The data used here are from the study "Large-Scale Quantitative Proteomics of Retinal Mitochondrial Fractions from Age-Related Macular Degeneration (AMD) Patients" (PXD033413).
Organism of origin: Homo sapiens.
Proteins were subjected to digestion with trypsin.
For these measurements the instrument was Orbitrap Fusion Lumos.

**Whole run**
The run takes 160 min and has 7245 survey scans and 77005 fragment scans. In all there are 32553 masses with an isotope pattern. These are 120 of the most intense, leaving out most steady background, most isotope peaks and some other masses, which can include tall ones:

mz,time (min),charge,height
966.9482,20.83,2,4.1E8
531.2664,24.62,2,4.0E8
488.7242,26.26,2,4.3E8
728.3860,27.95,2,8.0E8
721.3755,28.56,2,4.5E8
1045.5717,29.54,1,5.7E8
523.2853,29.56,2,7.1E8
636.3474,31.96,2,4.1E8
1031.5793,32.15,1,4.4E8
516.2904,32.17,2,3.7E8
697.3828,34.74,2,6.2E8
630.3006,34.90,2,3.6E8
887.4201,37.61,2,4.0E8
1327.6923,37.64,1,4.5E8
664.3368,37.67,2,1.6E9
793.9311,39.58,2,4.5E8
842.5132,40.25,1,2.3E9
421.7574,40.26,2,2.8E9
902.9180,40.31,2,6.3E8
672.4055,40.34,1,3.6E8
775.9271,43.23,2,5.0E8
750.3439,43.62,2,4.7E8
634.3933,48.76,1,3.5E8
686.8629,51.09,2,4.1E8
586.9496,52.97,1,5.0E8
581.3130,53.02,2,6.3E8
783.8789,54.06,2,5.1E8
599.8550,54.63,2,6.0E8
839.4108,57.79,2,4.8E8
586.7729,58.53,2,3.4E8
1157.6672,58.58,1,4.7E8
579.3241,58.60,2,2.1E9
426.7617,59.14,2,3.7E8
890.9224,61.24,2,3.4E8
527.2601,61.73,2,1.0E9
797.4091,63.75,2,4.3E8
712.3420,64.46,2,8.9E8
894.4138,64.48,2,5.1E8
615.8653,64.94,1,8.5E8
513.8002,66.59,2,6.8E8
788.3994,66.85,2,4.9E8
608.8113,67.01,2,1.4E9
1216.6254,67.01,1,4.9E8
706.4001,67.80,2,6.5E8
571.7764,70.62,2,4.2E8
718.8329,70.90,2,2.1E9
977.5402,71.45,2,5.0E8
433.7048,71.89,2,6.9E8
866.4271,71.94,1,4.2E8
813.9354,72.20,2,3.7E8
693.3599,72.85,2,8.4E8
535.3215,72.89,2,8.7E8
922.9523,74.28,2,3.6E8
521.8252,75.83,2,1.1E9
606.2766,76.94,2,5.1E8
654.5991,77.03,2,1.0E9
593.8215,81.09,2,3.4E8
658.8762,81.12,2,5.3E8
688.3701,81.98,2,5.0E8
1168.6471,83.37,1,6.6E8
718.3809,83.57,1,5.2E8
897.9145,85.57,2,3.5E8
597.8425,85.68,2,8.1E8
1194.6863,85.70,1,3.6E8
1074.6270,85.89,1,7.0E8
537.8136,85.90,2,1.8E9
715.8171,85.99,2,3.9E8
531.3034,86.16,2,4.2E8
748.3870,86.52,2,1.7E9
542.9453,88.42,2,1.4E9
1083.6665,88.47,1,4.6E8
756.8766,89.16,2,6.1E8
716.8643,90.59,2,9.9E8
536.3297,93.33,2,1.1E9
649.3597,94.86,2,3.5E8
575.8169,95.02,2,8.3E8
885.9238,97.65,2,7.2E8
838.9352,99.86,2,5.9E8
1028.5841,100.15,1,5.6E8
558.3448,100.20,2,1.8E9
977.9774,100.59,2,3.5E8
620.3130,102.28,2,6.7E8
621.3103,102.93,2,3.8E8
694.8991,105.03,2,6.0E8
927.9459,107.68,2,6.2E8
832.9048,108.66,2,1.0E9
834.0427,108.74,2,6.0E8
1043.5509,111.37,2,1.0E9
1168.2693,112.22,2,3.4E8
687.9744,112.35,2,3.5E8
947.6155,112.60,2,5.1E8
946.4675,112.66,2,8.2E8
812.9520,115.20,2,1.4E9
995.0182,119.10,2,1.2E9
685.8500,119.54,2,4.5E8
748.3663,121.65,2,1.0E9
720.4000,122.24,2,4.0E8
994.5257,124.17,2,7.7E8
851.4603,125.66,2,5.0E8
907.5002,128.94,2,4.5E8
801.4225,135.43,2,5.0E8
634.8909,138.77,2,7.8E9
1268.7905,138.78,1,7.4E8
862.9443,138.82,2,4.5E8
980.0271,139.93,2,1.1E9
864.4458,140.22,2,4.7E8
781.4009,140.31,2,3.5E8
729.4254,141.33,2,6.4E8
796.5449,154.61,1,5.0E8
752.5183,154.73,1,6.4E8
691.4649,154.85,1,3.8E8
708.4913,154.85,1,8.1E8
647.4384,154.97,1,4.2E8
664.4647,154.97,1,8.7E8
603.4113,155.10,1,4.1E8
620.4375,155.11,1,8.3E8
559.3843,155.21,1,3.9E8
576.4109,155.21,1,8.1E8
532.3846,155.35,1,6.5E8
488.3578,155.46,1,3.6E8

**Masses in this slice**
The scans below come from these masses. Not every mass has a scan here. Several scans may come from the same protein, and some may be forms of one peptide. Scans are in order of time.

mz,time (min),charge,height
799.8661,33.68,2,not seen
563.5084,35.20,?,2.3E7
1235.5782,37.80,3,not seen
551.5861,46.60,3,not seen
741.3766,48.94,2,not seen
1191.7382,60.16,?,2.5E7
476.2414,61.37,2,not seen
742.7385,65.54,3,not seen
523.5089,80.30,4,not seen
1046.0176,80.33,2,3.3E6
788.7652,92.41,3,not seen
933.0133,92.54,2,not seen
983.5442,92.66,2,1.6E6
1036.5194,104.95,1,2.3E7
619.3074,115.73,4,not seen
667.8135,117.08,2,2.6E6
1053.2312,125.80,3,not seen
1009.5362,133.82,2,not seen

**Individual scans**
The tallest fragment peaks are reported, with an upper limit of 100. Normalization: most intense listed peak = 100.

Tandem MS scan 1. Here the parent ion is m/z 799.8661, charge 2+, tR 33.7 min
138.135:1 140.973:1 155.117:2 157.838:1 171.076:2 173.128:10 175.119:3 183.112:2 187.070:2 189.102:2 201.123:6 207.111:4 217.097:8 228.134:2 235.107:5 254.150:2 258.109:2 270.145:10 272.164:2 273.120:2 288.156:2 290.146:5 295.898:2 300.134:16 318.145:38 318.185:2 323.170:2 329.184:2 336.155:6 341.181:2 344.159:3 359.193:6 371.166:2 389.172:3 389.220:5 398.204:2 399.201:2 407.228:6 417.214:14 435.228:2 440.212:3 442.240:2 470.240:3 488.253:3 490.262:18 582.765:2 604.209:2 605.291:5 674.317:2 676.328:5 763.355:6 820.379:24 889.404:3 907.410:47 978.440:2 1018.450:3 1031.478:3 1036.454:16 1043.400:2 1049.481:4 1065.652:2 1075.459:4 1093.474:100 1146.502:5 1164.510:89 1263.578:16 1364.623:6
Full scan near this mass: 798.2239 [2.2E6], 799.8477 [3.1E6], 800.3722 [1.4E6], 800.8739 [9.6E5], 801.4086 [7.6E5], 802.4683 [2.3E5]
Sequences that fit:
1. FSTVAGESGSADTVRD - 99%
Fragment annotation:
* 290.146 = y2
* 490.262 = y4
* 605.291 = y5
* 676.328 = y6
* 763.355 = y7
* 820.379 = y8
* 907.410 = y9
* 1036.454 = y10
* 1093.474 = y11
* 1164.510 = y12
* 582.765 = y12(2+)
* 1263.578 = y13
* 1364.623 = y14
* 235.107 = b2
* 336.155 = b3
* 435.228 = b4
* 273.120 = y2-17
* 889.404 = y9-18
* 1018.450 = y10-18
* 1075.459 = y11-18
* 1146.502 = y12-18
* 217.097 = b2-18
* 318.145 = b3-18
* 417.214 = b4-18
* 488.253 = b5-18
* 674.317 = b7-18
* 207.111 = a2
* 407.228 = a4
* 173.128 = int(TV-28)
* 183.112 = int(TV-18)
* 187.070 = int(GE)
* 201.123 = int(TV)
* 228.134 = int(VAG)
* 258.109 = int(AGE)
* 270.145 = int(STV-18)
* 288.156 = int(STV)
* 329.184 = int(TVAG)
* 359.193 = int(STVA)

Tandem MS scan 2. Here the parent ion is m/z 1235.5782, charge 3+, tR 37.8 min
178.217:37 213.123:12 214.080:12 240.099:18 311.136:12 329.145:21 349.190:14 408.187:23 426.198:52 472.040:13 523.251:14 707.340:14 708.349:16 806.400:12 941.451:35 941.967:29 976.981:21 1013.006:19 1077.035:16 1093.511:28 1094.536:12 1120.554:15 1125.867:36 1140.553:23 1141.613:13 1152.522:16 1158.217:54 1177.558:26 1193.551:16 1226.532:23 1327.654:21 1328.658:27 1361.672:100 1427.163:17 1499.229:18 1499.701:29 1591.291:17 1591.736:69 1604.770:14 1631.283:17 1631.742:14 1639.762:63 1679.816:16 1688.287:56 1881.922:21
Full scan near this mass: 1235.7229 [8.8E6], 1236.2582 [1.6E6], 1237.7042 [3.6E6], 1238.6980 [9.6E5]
Sequences that fit: unknown

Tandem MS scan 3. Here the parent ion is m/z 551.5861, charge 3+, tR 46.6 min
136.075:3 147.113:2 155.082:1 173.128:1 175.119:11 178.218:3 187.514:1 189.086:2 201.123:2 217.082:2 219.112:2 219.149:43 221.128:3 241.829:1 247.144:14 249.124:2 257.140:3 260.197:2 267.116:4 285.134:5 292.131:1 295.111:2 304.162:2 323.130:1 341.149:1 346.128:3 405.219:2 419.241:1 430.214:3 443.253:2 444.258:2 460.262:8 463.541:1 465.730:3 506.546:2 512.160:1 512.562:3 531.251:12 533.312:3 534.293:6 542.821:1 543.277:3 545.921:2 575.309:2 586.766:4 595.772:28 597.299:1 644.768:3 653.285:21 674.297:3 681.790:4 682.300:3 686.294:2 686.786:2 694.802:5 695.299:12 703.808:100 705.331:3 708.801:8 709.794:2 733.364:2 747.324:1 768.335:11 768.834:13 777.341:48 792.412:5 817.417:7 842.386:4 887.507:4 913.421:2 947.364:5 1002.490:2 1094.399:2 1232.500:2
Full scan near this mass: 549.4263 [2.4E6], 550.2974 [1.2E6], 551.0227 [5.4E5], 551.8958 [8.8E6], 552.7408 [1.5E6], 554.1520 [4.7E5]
Sequences that fit:
1. VFTDEMAHFDRER - 99%
Fragment annotation:
* 175.119 = y1
* 304.162 = y2
* 460.262 = y3
* 430.214 = y6(2+)
* 465.730 = y7(2+)
* 531.251 = y8(2+)
* 595.772 = y9(2+)
* 653.285 = y10(2+)
* 703.808 = y11(2+)
* 777.341 = y12(2+)
* 247.144 = b2
* 705.331 = y5-17
* 842.386 = y6-17
* 913.421 = y7-17
* 586.766 = y9-18(2+)
* 644.768 = y10-17(2+)
* 694.802 = y11-18(2+)
* 695.299 = y11-17(2+)
* 768.335 = y12-18(2+)
* 768.834 = y12-17(2+)
* 219.149 = a2
* 189.086 = int(TD-28)
* 217.082 = int(TD)
* 221.128 = int(FT-28)
* 249.124 = int(FT)
* 257.140 = int(HF-28)
* 285.134 = int(HF)

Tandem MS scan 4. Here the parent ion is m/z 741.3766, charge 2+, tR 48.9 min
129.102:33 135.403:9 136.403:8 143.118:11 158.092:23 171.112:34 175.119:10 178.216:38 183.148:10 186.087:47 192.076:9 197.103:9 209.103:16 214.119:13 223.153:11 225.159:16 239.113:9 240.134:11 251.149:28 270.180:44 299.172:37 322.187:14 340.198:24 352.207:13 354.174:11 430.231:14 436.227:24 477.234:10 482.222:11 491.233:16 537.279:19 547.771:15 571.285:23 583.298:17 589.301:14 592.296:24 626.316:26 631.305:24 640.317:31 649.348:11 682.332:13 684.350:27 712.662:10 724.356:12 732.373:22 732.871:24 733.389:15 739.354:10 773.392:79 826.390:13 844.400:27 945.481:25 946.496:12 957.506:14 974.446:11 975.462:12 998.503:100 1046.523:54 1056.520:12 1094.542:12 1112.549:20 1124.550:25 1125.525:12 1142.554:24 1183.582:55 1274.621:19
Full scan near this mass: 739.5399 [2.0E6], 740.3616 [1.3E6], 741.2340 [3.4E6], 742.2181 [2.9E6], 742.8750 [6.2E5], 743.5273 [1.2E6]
Sequences that fit:
1. NAIHTFVQSGSHLA - 99%
Fragment annotation:
* 340.198 = y3
* 571.285 = y6
* 945.481 = y9
* 1046.523 = y10
* 1183.582 = y11
* 592.296 = y11(2+)
* 186.087 = b2
* 299.172 = b3
* 436.227 = b4
* 537.279 = b5
* 684.350 = b6
* 998.503 = b9
* 1142.554 = b11
* 640.317 = b12(2+)
* 322.187 = y3-18
* 583.298 = y11-18(2+)
* 1124.550 = b11-18
* 1125.525 = b11-17
* 631.305 = b12-18(2+)
* 158.092 = a2
* 732.373 = precursor-18(2+)
* 732.871 = precursor-17(2+)
* 223.153 = int(IH-28)
* 239.113 = int(HT)
* 251.149 = int(IH)

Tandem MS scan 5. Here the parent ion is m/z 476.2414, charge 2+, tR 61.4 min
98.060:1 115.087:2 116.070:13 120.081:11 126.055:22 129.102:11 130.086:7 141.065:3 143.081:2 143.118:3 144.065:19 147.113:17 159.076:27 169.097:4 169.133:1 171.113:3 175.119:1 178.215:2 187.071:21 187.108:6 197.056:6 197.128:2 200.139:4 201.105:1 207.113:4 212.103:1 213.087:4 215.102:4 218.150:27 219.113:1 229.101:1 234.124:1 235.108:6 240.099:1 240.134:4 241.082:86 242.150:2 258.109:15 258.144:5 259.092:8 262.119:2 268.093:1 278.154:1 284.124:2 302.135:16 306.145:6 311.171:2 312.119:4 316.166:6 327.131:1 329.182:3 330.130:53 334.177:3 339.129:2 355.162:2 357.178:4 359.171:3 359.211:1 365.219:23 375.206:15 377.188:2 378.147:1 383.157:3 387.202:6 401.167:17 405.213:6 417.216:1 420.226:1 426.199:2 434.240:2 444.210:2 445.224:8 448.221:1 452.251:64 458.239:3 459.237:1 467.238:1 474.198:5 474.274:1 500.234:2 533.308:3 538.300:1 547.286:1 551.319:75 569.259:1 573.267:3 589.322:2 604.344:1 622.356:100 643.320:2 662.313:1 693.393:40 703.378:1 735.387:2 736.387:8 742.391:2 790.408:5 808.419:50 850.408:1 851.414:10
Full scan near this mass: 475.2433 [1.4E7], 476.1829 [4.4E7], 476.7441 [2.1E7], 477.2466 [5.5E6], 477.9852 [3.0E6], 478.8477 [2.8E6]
Sequences that fit:
1. (ac)-TDAAVSFAK - 99%
Fragment annotation:
* 147.113 = y1
* 218.150 = y2
* 365.219 = y3
* 452.251 = y4
* 551.319 = y5
* 622.356 = y6
* 693.393 = y7
* 808.419 = y8
* 144.065 = b1
* 259.092 = b2
* 330.130 = b3
* 401.167 = b4
* 500.234 = b5
* 129.102 = y1-18
* 130.086 = y1-17
* 200.139 = y2-18
* 434.240 = y4-18
* 533.308 = y5-18
* 604.344 = y6-18
* 790.408 = y8-18
* 241.082 = b2-18
* 312.119 = b3-18
* 383.157 = b4-18
* 569.259 = b6-18
* 116.070 = a1
* 302.135 = a3
* 467.238 = precursor-18(2+)
* 115.087 = int(AA-28)
* 143.081 = int(AA)
* 143.118 = int(AV-28)
* 159.076 = int(DA-28)
* 169.097 = int(VS-18)
* 171.113 = int(AV)
* 187.071 = int(DA)
* 187.108 = int(VS)
* 207.113 = int(SF-28)
* 219.113 = int(FA)
* 235.108 = int(SF)
* 240.134 = int(AVS-18)
* 242.150 = int(AAV)
* 258.109 = int(DAA)
* 258.144 = int(AVS)
* 306.145 = int(SFA)
* 316.166 = int(VSF-18)
* 329.182 = int(AAVS)
* 334.177 = int(VSF)
* 357.178 = int(DAAV)
* 405.213 = int(AVSF)
* 120.081 = imm. F

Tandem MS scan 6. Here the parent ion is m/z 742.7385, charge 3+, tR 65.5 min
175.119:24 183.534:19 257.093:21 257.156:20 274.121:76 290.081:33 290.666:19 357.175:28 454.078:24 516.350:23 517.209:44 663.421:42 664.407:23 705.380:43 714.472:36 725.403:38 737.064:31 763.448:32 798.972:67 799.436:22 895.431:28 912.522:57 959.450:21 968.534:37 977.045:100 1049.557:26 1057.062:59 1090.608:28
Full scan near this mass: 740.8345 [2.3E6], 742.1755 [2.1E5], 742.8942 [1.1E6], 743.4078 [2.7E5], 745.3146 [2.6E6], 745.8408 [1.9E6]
Sequences that fit:
1. LC(cam)ENIAGHLKDAQIFIQKK - 50%
2. LC(cam)ENIAGHLKDAQLFIQKK - 50%
I/L variants: identical fragment masses.
Fragment annotation (best match):
* 516.350 = y4
* 663.421 = y5
* 1090.608 = y9
* 763.448 = y13(2+)
* 798.972 = y14(2+)
* 912.522 = y16(2+)
* 977.045 = y17(2+)
* 1057.062 = y18(2+)
* 274.121 = b2
* 517.209 = b4
* 968.534 = y17-17(2+)
* 737.064 = precursor-17(3+)
* 290.081 = int(C(cam)E)
* 357.175 = int(ENI)

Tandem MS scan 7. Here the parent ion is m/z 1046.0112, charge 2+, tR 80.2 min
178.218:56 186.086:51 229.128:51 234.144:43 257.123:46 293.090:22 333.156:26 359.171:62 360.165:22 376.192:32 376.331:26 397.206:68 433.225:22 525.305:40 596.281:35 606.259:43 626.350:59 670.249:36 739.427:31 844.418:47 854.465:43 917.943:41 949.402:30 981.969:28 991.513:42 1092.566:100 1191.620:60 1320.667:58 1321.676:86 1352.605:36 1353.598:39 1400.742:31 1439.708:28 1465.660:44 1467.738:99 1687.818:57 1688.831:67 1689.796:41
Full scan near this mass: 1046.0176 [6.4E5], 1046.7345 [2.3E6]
Sequences that fit:
1. GAGAFGYFEVTHDITKYSK - 99%
Fragment annotation:
* 234.144 = y2
* 397.206 = y3
* 525.305 = y4
* 626.350 = y5
* 739.427 = y6
* 854.465 = y7
* 991.513 = y8
* 1092.566 = y9
* 1191.620 = y10
* 1320.667 = y11
* 1467.738 = y12
* 1687.818 = y14
* 844.418 = y14(2+)
* 917.943 = y15(2+)
* 981.969 = y17(2+)
* 186.086 = b3
* 257.123 = b4
* 1352.605 = b13
* 1465.660 = b14
* 606.259 = b7-18
* 229.128 = a4
* 333.156 = int(GAFG)
* 1321.676 = y11 M+1
* 1353.598 = b13 M+1
* 1688.831 = y14 M+1

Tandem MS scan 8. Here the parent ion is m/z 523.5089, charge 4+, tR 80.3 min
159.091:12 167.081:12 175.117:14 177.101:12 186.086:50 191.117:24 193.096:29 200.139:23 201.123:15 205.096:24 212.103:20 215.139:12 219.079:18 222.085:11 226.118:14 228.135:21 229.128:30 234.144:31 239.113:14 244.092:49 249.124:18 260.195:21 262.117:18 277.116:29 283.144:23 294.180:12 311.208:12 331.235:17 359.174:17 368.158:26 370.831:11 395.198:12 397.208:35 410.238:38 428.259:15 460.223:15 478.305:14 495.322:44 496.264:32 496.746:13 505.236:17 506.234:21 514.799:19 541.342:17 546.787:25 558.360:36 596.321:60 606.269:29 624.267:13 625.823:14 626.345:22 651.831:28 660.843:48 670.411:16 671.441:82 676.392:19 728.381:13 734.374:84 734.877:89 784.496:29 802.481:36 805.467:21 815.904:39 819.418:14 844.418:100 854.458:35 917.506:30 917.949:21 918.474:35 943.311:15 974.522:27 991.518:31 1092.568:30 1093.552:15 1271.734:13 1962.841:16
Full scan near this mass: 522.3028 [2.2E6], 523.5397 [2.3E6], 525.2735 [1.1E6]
Same neutral mass as scan 7, at another charge and at about the same time. Shared peaks include scan 7's y2, y3, y5, y7, y8, y9, y14(2+) and y15(2+).
Sequences that fit:
1. GAGAFGYFEVTHDITKYSK - 99%
Fragment annotation:
* 234.144 = y2
* 397.208 = y3
* 626.345 = y5
* 854.458 = y7
* 991.518 = y8
* 496.264 = y8(2+)
* 1092.568 = y9
* 546.787 = y9(2+)
* 596.321 = y10(2+)
* 660.843 = y11(2+)
* 734.374 = y12(2+)
* 815.904 = y13(2+)
* 844.418 = y14(2+)
* 917.949 = y15(2+)
* 186.086 = b3
* 624.267 = b7
* 651.831 = y11-18(2+)
* 239.113 = b4-18
* 606.269 = b7-18
* 368.158 = int(FGY)
* 734.877 = y12(2+) M+1
Looks chimeric with: AGDMLNLALK [z=2] - b3 244.092, y2 260.195, y3 331.235, y5 558.360, y6 671.441, y7 802.481, y8 917.506

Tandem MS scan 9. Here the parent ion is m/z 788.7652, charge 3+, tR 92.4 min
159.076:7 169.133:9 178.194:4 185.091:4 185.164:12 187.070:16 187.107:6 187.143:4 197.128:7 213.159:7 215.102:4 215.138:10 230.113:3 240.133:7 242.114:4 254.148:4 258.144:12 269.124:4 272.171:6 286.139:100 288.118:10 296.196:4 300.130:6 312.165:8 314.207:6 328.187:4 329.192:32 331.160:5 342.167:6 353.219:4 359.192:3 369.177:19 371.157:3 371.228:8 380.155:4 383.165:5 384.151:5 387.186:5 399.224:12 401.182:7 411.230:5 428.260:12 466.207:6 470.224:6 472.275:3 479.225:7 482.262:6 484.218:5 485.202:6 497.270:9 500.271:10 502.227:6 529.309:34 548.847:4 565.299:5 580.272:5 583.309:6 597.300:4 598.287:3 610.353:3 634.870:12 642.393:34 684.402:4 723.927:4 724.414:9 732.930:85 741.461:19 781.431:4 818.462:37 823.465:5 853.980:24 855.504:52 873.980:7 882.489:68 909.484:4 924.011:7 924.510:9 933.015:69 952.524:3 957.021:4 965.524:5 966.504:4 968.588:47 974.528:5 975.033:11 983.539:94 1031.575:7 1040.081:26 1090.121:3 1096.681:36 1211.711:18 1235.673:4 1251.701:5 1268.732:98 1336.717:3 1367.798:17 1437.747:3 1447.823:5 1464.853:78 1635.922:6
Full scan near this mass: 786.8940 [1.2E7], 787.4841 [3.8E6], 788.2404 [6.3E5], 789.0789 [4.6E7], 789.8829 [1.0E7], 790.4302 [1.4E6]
Sequences that fit:
1. ADVLTTGAGNPVGDKLNVITVGPR - 99%
Fragment annotation:
* 272.171 = y2
* 329.192 = y3
* 428.260 = y4
* 529.309 = y5
* 642.393 = y6
* 741.461 = y7
* 855.504 = y8
* 968.588 = y9
* 1096.681 = y10
* 548.847 = y10(2+)
* 1211.711 = y11
* 1268.732 = y12
* 634.870 = y12(2+)
* 1367.798 = y13
* 684.402 = y13(2+)
* 1464.853 = y14
* 732.930 = y14(2+)
* 1635.922 = y16
* 818.462 = y16(2+)
* 853.980 = y17(2+)
* 882.489 = y18(2+)
* 933.015 = y19(2+)
* 983.539 = y20(2+)
* 1040.081 = y21(2+)
* 187.070 = b2
* 286.139 = b3
* 399.224 = b4
* 500.271 = b5
* 312.165 = y3-17
* 1251.701 = y12-17
* 1447.823 = y14-17
* 723.927 = y14-18(2+)
* 724.414 = y14-17(2+)
* 781.431 = y15-17(2+)
* 873.980 = y18-17(2+)
* 924.011 = y19-18(2+)
* 924.510 = y19-17(2+)
* 974.528 = y20-18(2+)
* 975.033 = y20-17(2+)
* 1031.575 = y21-17(2+)
* 482.262 = b5-18
* 583.309 = b6-18
* 909.484 = b19-18(2+)
* 159.076 = a2
* 258.144 = a3
* 371.228 = a4
* 472.275 = a5
* 169.133 = int(PV-28)
* 185.164 = int(VL-28)
* 187.107 = int(DV-28)
* 187.143 = int(LT-28)
* 197.128 = int(PV)
* 213.159 = int(VL)
* 215.102 = int(DV)
* 215.138 = int(LT)
* 230.113 = int(TGA)
* 254.148 = int(PVG)
* 269.124 = int(GNP)
* 296.196 = int(VLT-18)
* 300.130 = int(GAGN)
* 314.207 = int(VLT)
* 328.187 = int(DVL)
* 331.160 = int(TTGA)
* 369.177 = int(PVGD)
* 497.270 = int(PVGDK)
* 610.353 = int(PVGDKL)

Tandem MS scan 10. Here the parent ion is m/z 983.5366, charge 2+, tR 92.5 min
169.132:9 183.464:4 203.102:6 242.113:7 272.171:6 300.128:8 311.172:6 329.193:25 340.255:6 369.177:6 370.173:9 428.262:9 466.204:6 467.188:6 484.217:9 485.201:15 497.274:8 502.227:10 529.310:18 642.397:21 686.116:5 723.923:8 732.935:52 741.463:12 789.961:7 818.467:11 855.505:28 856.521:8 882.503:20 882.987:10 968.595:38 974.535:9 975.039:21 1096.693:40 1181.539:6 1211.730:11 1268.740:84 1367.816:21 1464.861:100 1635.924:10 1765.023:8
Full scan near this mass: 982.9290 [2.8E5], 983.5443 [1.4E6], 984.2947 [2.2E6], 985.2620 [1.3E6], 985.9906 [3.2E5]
Compared with scan 9, this peptide measures about 398.22 Da lighter. Shared peaks include scan 9's y11, y12, y13, y14, y14(2+), y16, y16(2+) and y18(2+).
Sequences that fit:
1. TTGAGNPVGDKLNVITVGPR - 99%
Fragment annotation:
* 272.171 = y2
* 329.193 = y3
* 428.262 = y4
* 529.310 = y5
* 642.397 = y6
* 741.463 = y7
* 855.505 = y8
* 968.595 = y9
* 1096.693 = y10
* 1211.730 = y11
* 1268.740 = y12
* 1367.816 = y13
* 1464.861 = y14
* 732.935 = y14(2+)
* 789.961 = y15(2+)
* 1635.924 = y16
* 818.467 = y16(2+)
* 882.503 = y18(2+)
* 203.102 = b2
* 502.227 = b6
* 723.923 = y14-18(2+)
* 242.113 = b3-18
* 370.173 = b5-18
* 484.217 = b6-18
* 485.201 = b6-17
* 974.535 = precursor-18(2+)
* 975.039 = precursor-17(2+)
* 311.172 = int(NPV)
* 369.177 = int(PVGD)
* 497.274 = int(PVGDK)

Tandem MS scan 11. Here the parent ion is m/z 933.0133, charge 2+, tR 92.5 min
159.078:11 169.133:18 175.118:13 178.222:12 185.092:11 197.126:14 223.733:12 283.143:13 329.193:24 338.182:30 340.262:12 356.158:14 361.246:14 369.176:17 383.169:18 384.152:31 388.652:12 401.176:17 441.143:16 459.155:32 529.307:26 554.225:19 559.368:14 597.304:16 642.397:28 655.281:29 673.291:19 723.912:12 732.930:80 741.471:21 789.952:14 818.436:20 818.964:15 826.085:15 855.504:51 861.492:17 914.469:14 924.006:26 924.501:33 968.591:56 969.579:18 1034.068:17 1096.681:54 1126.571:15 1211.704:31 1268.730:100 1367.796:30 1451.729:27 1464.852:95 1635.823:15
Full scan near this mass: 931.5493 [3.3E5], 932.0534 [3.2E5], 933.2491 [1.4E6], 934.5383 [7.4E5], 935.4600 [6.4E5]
Compared with scan 10, this peptide measures about 101.05 Da lighter. Recurring here: that scan's y9, y10, y11, y12, y13, y14, y14(2+) and y15(2+). Moved by the same mass: scan 10's b6 to 401.176 (b5 here).
Sequences that fit:
1. TGAGNPVGDKLNVITVGPR - 99%
Fragment annotation:
* 175.118 = y1
* 329.193 = y3
* 529.307 = y5
* 642.397 = y6
* 741.471 = y7
* 855.504 = y8
* 968.591 = y9
* 1096.681 = y10
* 1211.704 = y11
* 1268.730 = y12
* 1367.796 = y13
* 1464.852 = y14
* 732.930 = y14(2+)
* 789.952 = y15(2+)
* 159.078 = b2
* 401.176 = b5
* 597.304 = b7
* 723.912 = y14-18(2+)
* 383.169 = b5-18
* 384.152 = b5-17
* 924.006 = precursor-18(2+)
* 924.501 = precursor-17(2+)
* 169.133 = int(PV-28)
* 197.126 = int(PV)
* 369.176 = int(PVGD)

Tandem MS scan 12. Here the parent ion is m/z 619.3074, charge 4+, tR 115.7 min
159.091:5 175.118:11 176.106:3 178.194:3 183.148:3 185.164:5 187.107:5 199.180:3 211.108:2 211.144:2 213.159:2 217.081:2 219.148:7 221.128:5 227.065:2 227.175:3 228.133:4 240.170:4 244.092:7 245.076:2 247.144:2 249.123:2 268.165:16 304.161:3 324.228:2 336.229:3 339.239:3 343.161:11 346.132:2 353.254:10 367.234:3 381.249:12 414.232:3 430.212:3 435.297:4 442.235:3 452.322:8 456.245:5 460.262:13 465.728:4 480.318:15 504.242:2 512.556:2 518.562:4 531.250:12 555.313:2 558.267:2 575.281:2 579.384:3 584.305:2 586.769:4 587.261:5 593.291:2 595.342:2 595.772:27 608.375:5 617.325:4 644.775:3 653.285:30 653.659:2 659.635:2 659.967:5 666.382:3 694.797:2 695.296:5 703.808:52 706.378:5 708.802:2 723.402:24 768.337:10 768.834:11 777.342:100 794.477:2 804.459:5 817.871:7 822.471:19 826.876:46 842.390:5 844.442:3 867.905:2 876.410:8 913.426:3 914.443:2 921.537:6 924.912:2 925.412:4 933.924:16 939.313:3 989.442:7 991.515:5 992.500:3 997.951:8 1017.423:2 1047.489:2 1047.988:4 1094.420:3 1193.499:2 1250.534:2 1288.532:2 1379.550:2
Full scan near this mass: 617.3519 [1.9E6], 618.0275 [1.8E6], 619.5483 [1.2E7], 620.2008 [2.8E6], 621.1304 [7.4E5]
Relative to scan 3, the neutral mass is about 821.46 Da heavier. Recurring here: that scan's y3, y6(2+), y7(2+), y8(2+), y9(2+), y10(2+), y11(2+) and y12(2+).
Sequences that fit:
1. GPLLVQDVVFTDEMAHFDRER - 98%
Fragment annotation:
* 175.118 = y1
* 304.161 = y2
* 460.262 = y3
* 430.212 = y6(2+)
* 465.728 = y7(2+)
* 531.250 = y8(2+)
* 595.772 = y9(2+)
* 653.285 = y10(2+)
* 703.808 = y11(2+)
* 777.342 = y12(2+)
* 518.562 = y12(3+)
* 826.876 = y13(2+)
* 876.410 = y14(2+)
* 933.924 = y15(2+)
* 997.951 = y16(2+)
* 1047.489 = y17(2+)
* 268.165 = b3
* 381.249 = b4
* 480.318 = b5
* 608.375 = b6
* 723.402 = b7
* 822.471 = b8
* 921.537 = b9
* 558.267 = y4-17
* 842.390 = y6-17
* 913.426 = y7-17
* 586.769 = y9-18(2+)
* 587.261 = y9-17(2+)
* 1288.532 = y10-17
* 644.775 = y10-17(2+)
* 694.797 = y11-18(2+)
* 695.296 = y11-17(2+)
* 768.337 = y12-18(2+)
* 768.834 = y12-17(2+)
* 817.871 = y13-18(2+)
* 867.905 = y14-17(2+)
* 924.912 = y15-18(2+)
* 925.412 = y15-17(2+)
* 989.442 = y16-17(2+)
* 706.378 = b7-17
* 804.459 = b8-18
* 240.170 = a3
* 353.254 = a4
* 452.322 = a5
* 794.477 = a8
* 183.148 = int(PL-28)
* 185.164 = int(LV-28)
* 199.180 = int(LL-28)
* 211.144 = int(PL)
* 213.159 = int(LV)
* 217.081 = int(TD)
* 219.148 = int(VF-28)
* 221.128 = int(FT-28)
* 227.065 = int(DE-18)
* 227.175 = int(LL)
* 228.133 = int(VQ)
* 244.092 = int(QD)
* 245.076 = int(DE)
* 247.144 = int(VF)
* 249.123 = int(FT)
* 324.228 = int(PLL)
* 343.161 = int(VQD)
* 456.245 = int(LVQD)
* 666.382 = int(PLLVQD)
* 1047.988 = y17(2+) M+1

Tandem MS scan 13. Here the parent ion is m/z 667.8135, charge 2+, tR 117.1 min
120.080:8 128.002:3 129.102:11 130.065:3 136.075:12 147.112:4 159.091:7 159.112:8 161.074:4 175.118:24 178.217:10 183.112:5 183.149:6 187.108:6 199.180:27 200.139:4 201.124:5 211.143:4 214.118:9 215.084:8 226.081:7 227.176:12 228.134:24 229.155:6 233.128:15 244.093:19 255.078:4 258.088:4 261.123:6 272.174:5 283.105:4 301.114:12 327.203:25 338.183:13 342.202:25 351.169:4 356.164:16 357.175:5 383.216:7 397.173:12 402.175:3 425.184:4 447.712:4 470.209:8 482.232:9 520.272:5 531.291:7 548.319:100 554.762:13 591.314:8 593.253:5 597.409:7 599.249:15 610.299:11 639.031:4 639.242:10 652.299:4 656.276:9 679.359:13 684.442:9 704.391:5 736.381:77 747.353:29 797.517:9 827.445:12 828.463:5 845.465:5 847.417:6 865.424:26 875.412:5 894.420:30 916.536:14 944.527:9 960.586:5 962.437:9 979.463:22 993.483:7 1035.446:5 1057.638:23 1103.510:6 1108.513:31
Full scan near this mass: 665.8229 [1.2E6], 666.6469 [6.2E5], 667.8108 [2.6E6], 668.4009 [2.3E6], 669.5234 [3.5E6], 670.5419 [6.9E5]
Sequences that fit:
1. C(pyrocam)VLNEGMPIYR - 70%
2. other - 30%
Fragment annotation:
* 175.118 = y1
* 338.183 = y2
* 548.319 = y4
* 679.359 = y5
* 736.381 = y6
* 865.424 = y7
* 979.463 = y8
* 356.164 = b3
* 470.209 = b4
* 599.249 = b5
* 656.276 = b6
* 531.291 = y4-17
* 847.417 = y7-18
* 962.437 = y8-17
* 639.242 = b6-17
* 215.084 = a2
* 283.105 = int(NEG-18)
* 301.114 = int(NEG)
* 327.203 = int(VLN)
* 357.175 = int(LNE)
* 136.075 = imm. Y

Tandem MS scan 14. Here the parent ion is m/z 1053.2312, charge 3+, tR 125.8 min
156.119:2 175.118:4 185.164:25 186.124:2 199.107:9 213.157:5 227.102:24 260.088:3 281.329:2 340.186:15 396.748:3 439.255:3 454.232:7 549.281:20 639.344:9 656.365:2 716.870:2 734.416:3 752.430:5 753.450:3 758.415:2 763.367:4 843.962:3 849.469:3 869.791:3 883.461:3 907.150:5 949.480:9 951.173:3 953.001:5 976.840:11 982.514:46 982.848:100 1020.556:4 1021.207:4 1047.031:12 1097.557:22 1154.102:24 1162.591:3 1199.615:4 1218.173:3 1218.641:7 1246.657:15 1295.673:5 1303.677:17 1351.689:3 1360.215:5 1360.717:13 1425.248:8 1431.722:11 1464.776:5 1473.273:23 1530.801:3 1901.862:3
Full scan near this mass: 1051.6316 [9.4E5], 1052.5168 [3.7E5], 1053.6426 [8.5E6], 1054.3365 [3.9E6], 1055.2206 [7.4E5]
Sequences that fit:
1. VIPELNGKLTGMAFRVPTANVSVVDLTC(cam)R - 99%
Fragment annotation:
* 175.118 = y1
* 549.281 = y4
* 763.367 = y6
* 949.480 = y8
* 1162.591 = y10
* 1431.722 = y13
* 1530.801 = y14
* 843.962 = y15(2+)
* 953.001 = y17(2+)
* 1047.031 = y19(2+)
* 1097.557 = y20(2+)
* 1154.102 = y21(2+)
* 1246.657 = y23(2+)
* 1303.677 = y24(2+)
* 1360.215 = y25(2+)
* 1473.273 = y27(2+)
* 982.514 = y27(3+)
* 213.157 = b2
* 439.255 = b4
* 1351.689 = y25-17(2+)
* 1464.776 = y27-17(2+)
* 185.164 = a2
* 186.124 = int(GK)
* 199.107 = int(PT)
* 227.102 = int(PE)
* 340.186 = int(IPE)
* 454.232 = int(PELN)
* 639.344 = int(PELNGK)
* 982.848 = y27(3+) M+1
* 1360.717 = y25(2+) M+1

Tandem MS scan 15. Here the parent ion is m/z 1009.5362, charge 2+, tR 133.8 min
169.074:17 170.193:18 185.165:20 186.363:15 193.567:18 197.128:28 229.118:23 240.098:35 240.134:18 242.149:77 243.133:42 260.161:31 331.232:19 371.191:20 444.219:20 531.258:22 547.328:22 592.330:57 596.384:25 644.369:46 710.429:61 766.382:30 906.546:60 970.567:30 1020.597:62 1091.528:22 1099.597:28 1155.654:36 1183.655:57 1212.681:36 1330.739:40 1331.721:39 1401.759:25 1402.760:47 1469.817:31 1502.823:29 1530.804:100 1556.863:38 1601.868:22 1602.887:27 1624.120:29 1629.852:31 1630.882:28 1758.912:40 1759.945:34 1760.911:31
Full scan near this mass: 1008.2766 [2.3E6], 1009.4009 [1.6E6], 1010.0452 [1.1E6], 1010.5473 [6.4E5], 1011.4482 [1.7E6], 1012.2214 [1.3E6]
Sequences that fit:
1. LVLNRNPVNYFAEVEQI - 50%
2. LVLNRNPVNYFAEVEQL - 50%
I/L variants: identical fragment masses.
Fragment annotation (best match):
* 260.161 = y2
* 596.384 = b5
* 710.429 = b6
* 906.546 = b8
* 1020.597 = b9
* 1183.655 = b10
* 592.330 = b10(2+)
* 1330.739 = b11
* 1401.759 = b12
* 1530.804 = b13
* 1629.852 = b14
* 1758.912 = b15
* 242.149 = y2-18
* 243.133 = y2-17
* 371.191 = y3-18
* 185.165 = a2
* 1155.654 = a10
* 1601.868 = a14
* 197.128 = int(PV)
* 229.118 = int(EV)

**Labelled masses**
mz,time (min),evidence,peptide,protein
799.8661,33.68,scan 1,FSTVAGESGSADTVRD,CAT
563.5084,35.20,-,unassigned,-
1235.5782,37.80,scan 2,unassigned,-
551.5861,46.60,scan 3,VFTDEMAHFDRER,CAT
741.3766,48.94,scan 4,NAIHTFVQSGSHLA,CAT
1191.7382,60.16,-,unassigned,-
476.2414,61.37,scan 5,(ac)-TDAAVSFAK,SLC25A5
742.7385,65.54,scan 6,LC(cam)ENIAGHLKDAQIFIQKK (I or L uncertain),CAT
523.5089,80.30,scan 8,GAGAFGYFEVTHDITKYSK,CAT
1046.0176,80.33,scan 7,GAGAFGYFEVTHDITKYSK,CAT
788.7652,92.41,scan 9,ADVLTTGAGNPVGDKLNVITVGPR,CAT
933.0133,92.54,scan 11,TGAGNPVGDKLNVITVGPR,CAT
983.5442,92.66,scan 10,TTGAGNPVGDKLNVITVGPR,CAT
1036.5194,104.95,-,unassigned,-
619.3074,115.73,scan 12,GPLLVQDVVFTDEMAHFDRER,CAT
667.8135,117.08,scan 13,C(pyrocam)VLNEGMPIYR (uncertain),"DNAJA1, if the peptide is right"
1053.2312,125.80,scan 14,VIPELNGKLTGMAFRVPTANVSVVDLTC(cam)R,GAPDH
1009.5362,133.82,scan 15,LVLNRNPVNYFAEVEQI (I or L uncertain),CAT

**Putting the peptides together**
- Scans 1, 3, 4, 6, 7, 8, 9, 10, 11, 12 and 15: 10 peptides of Catalase (CAT, P04040). These scans cover residues 24-68, 78-96, 113-128, 316-332, 459-477 and 507-520 of its 527 residues.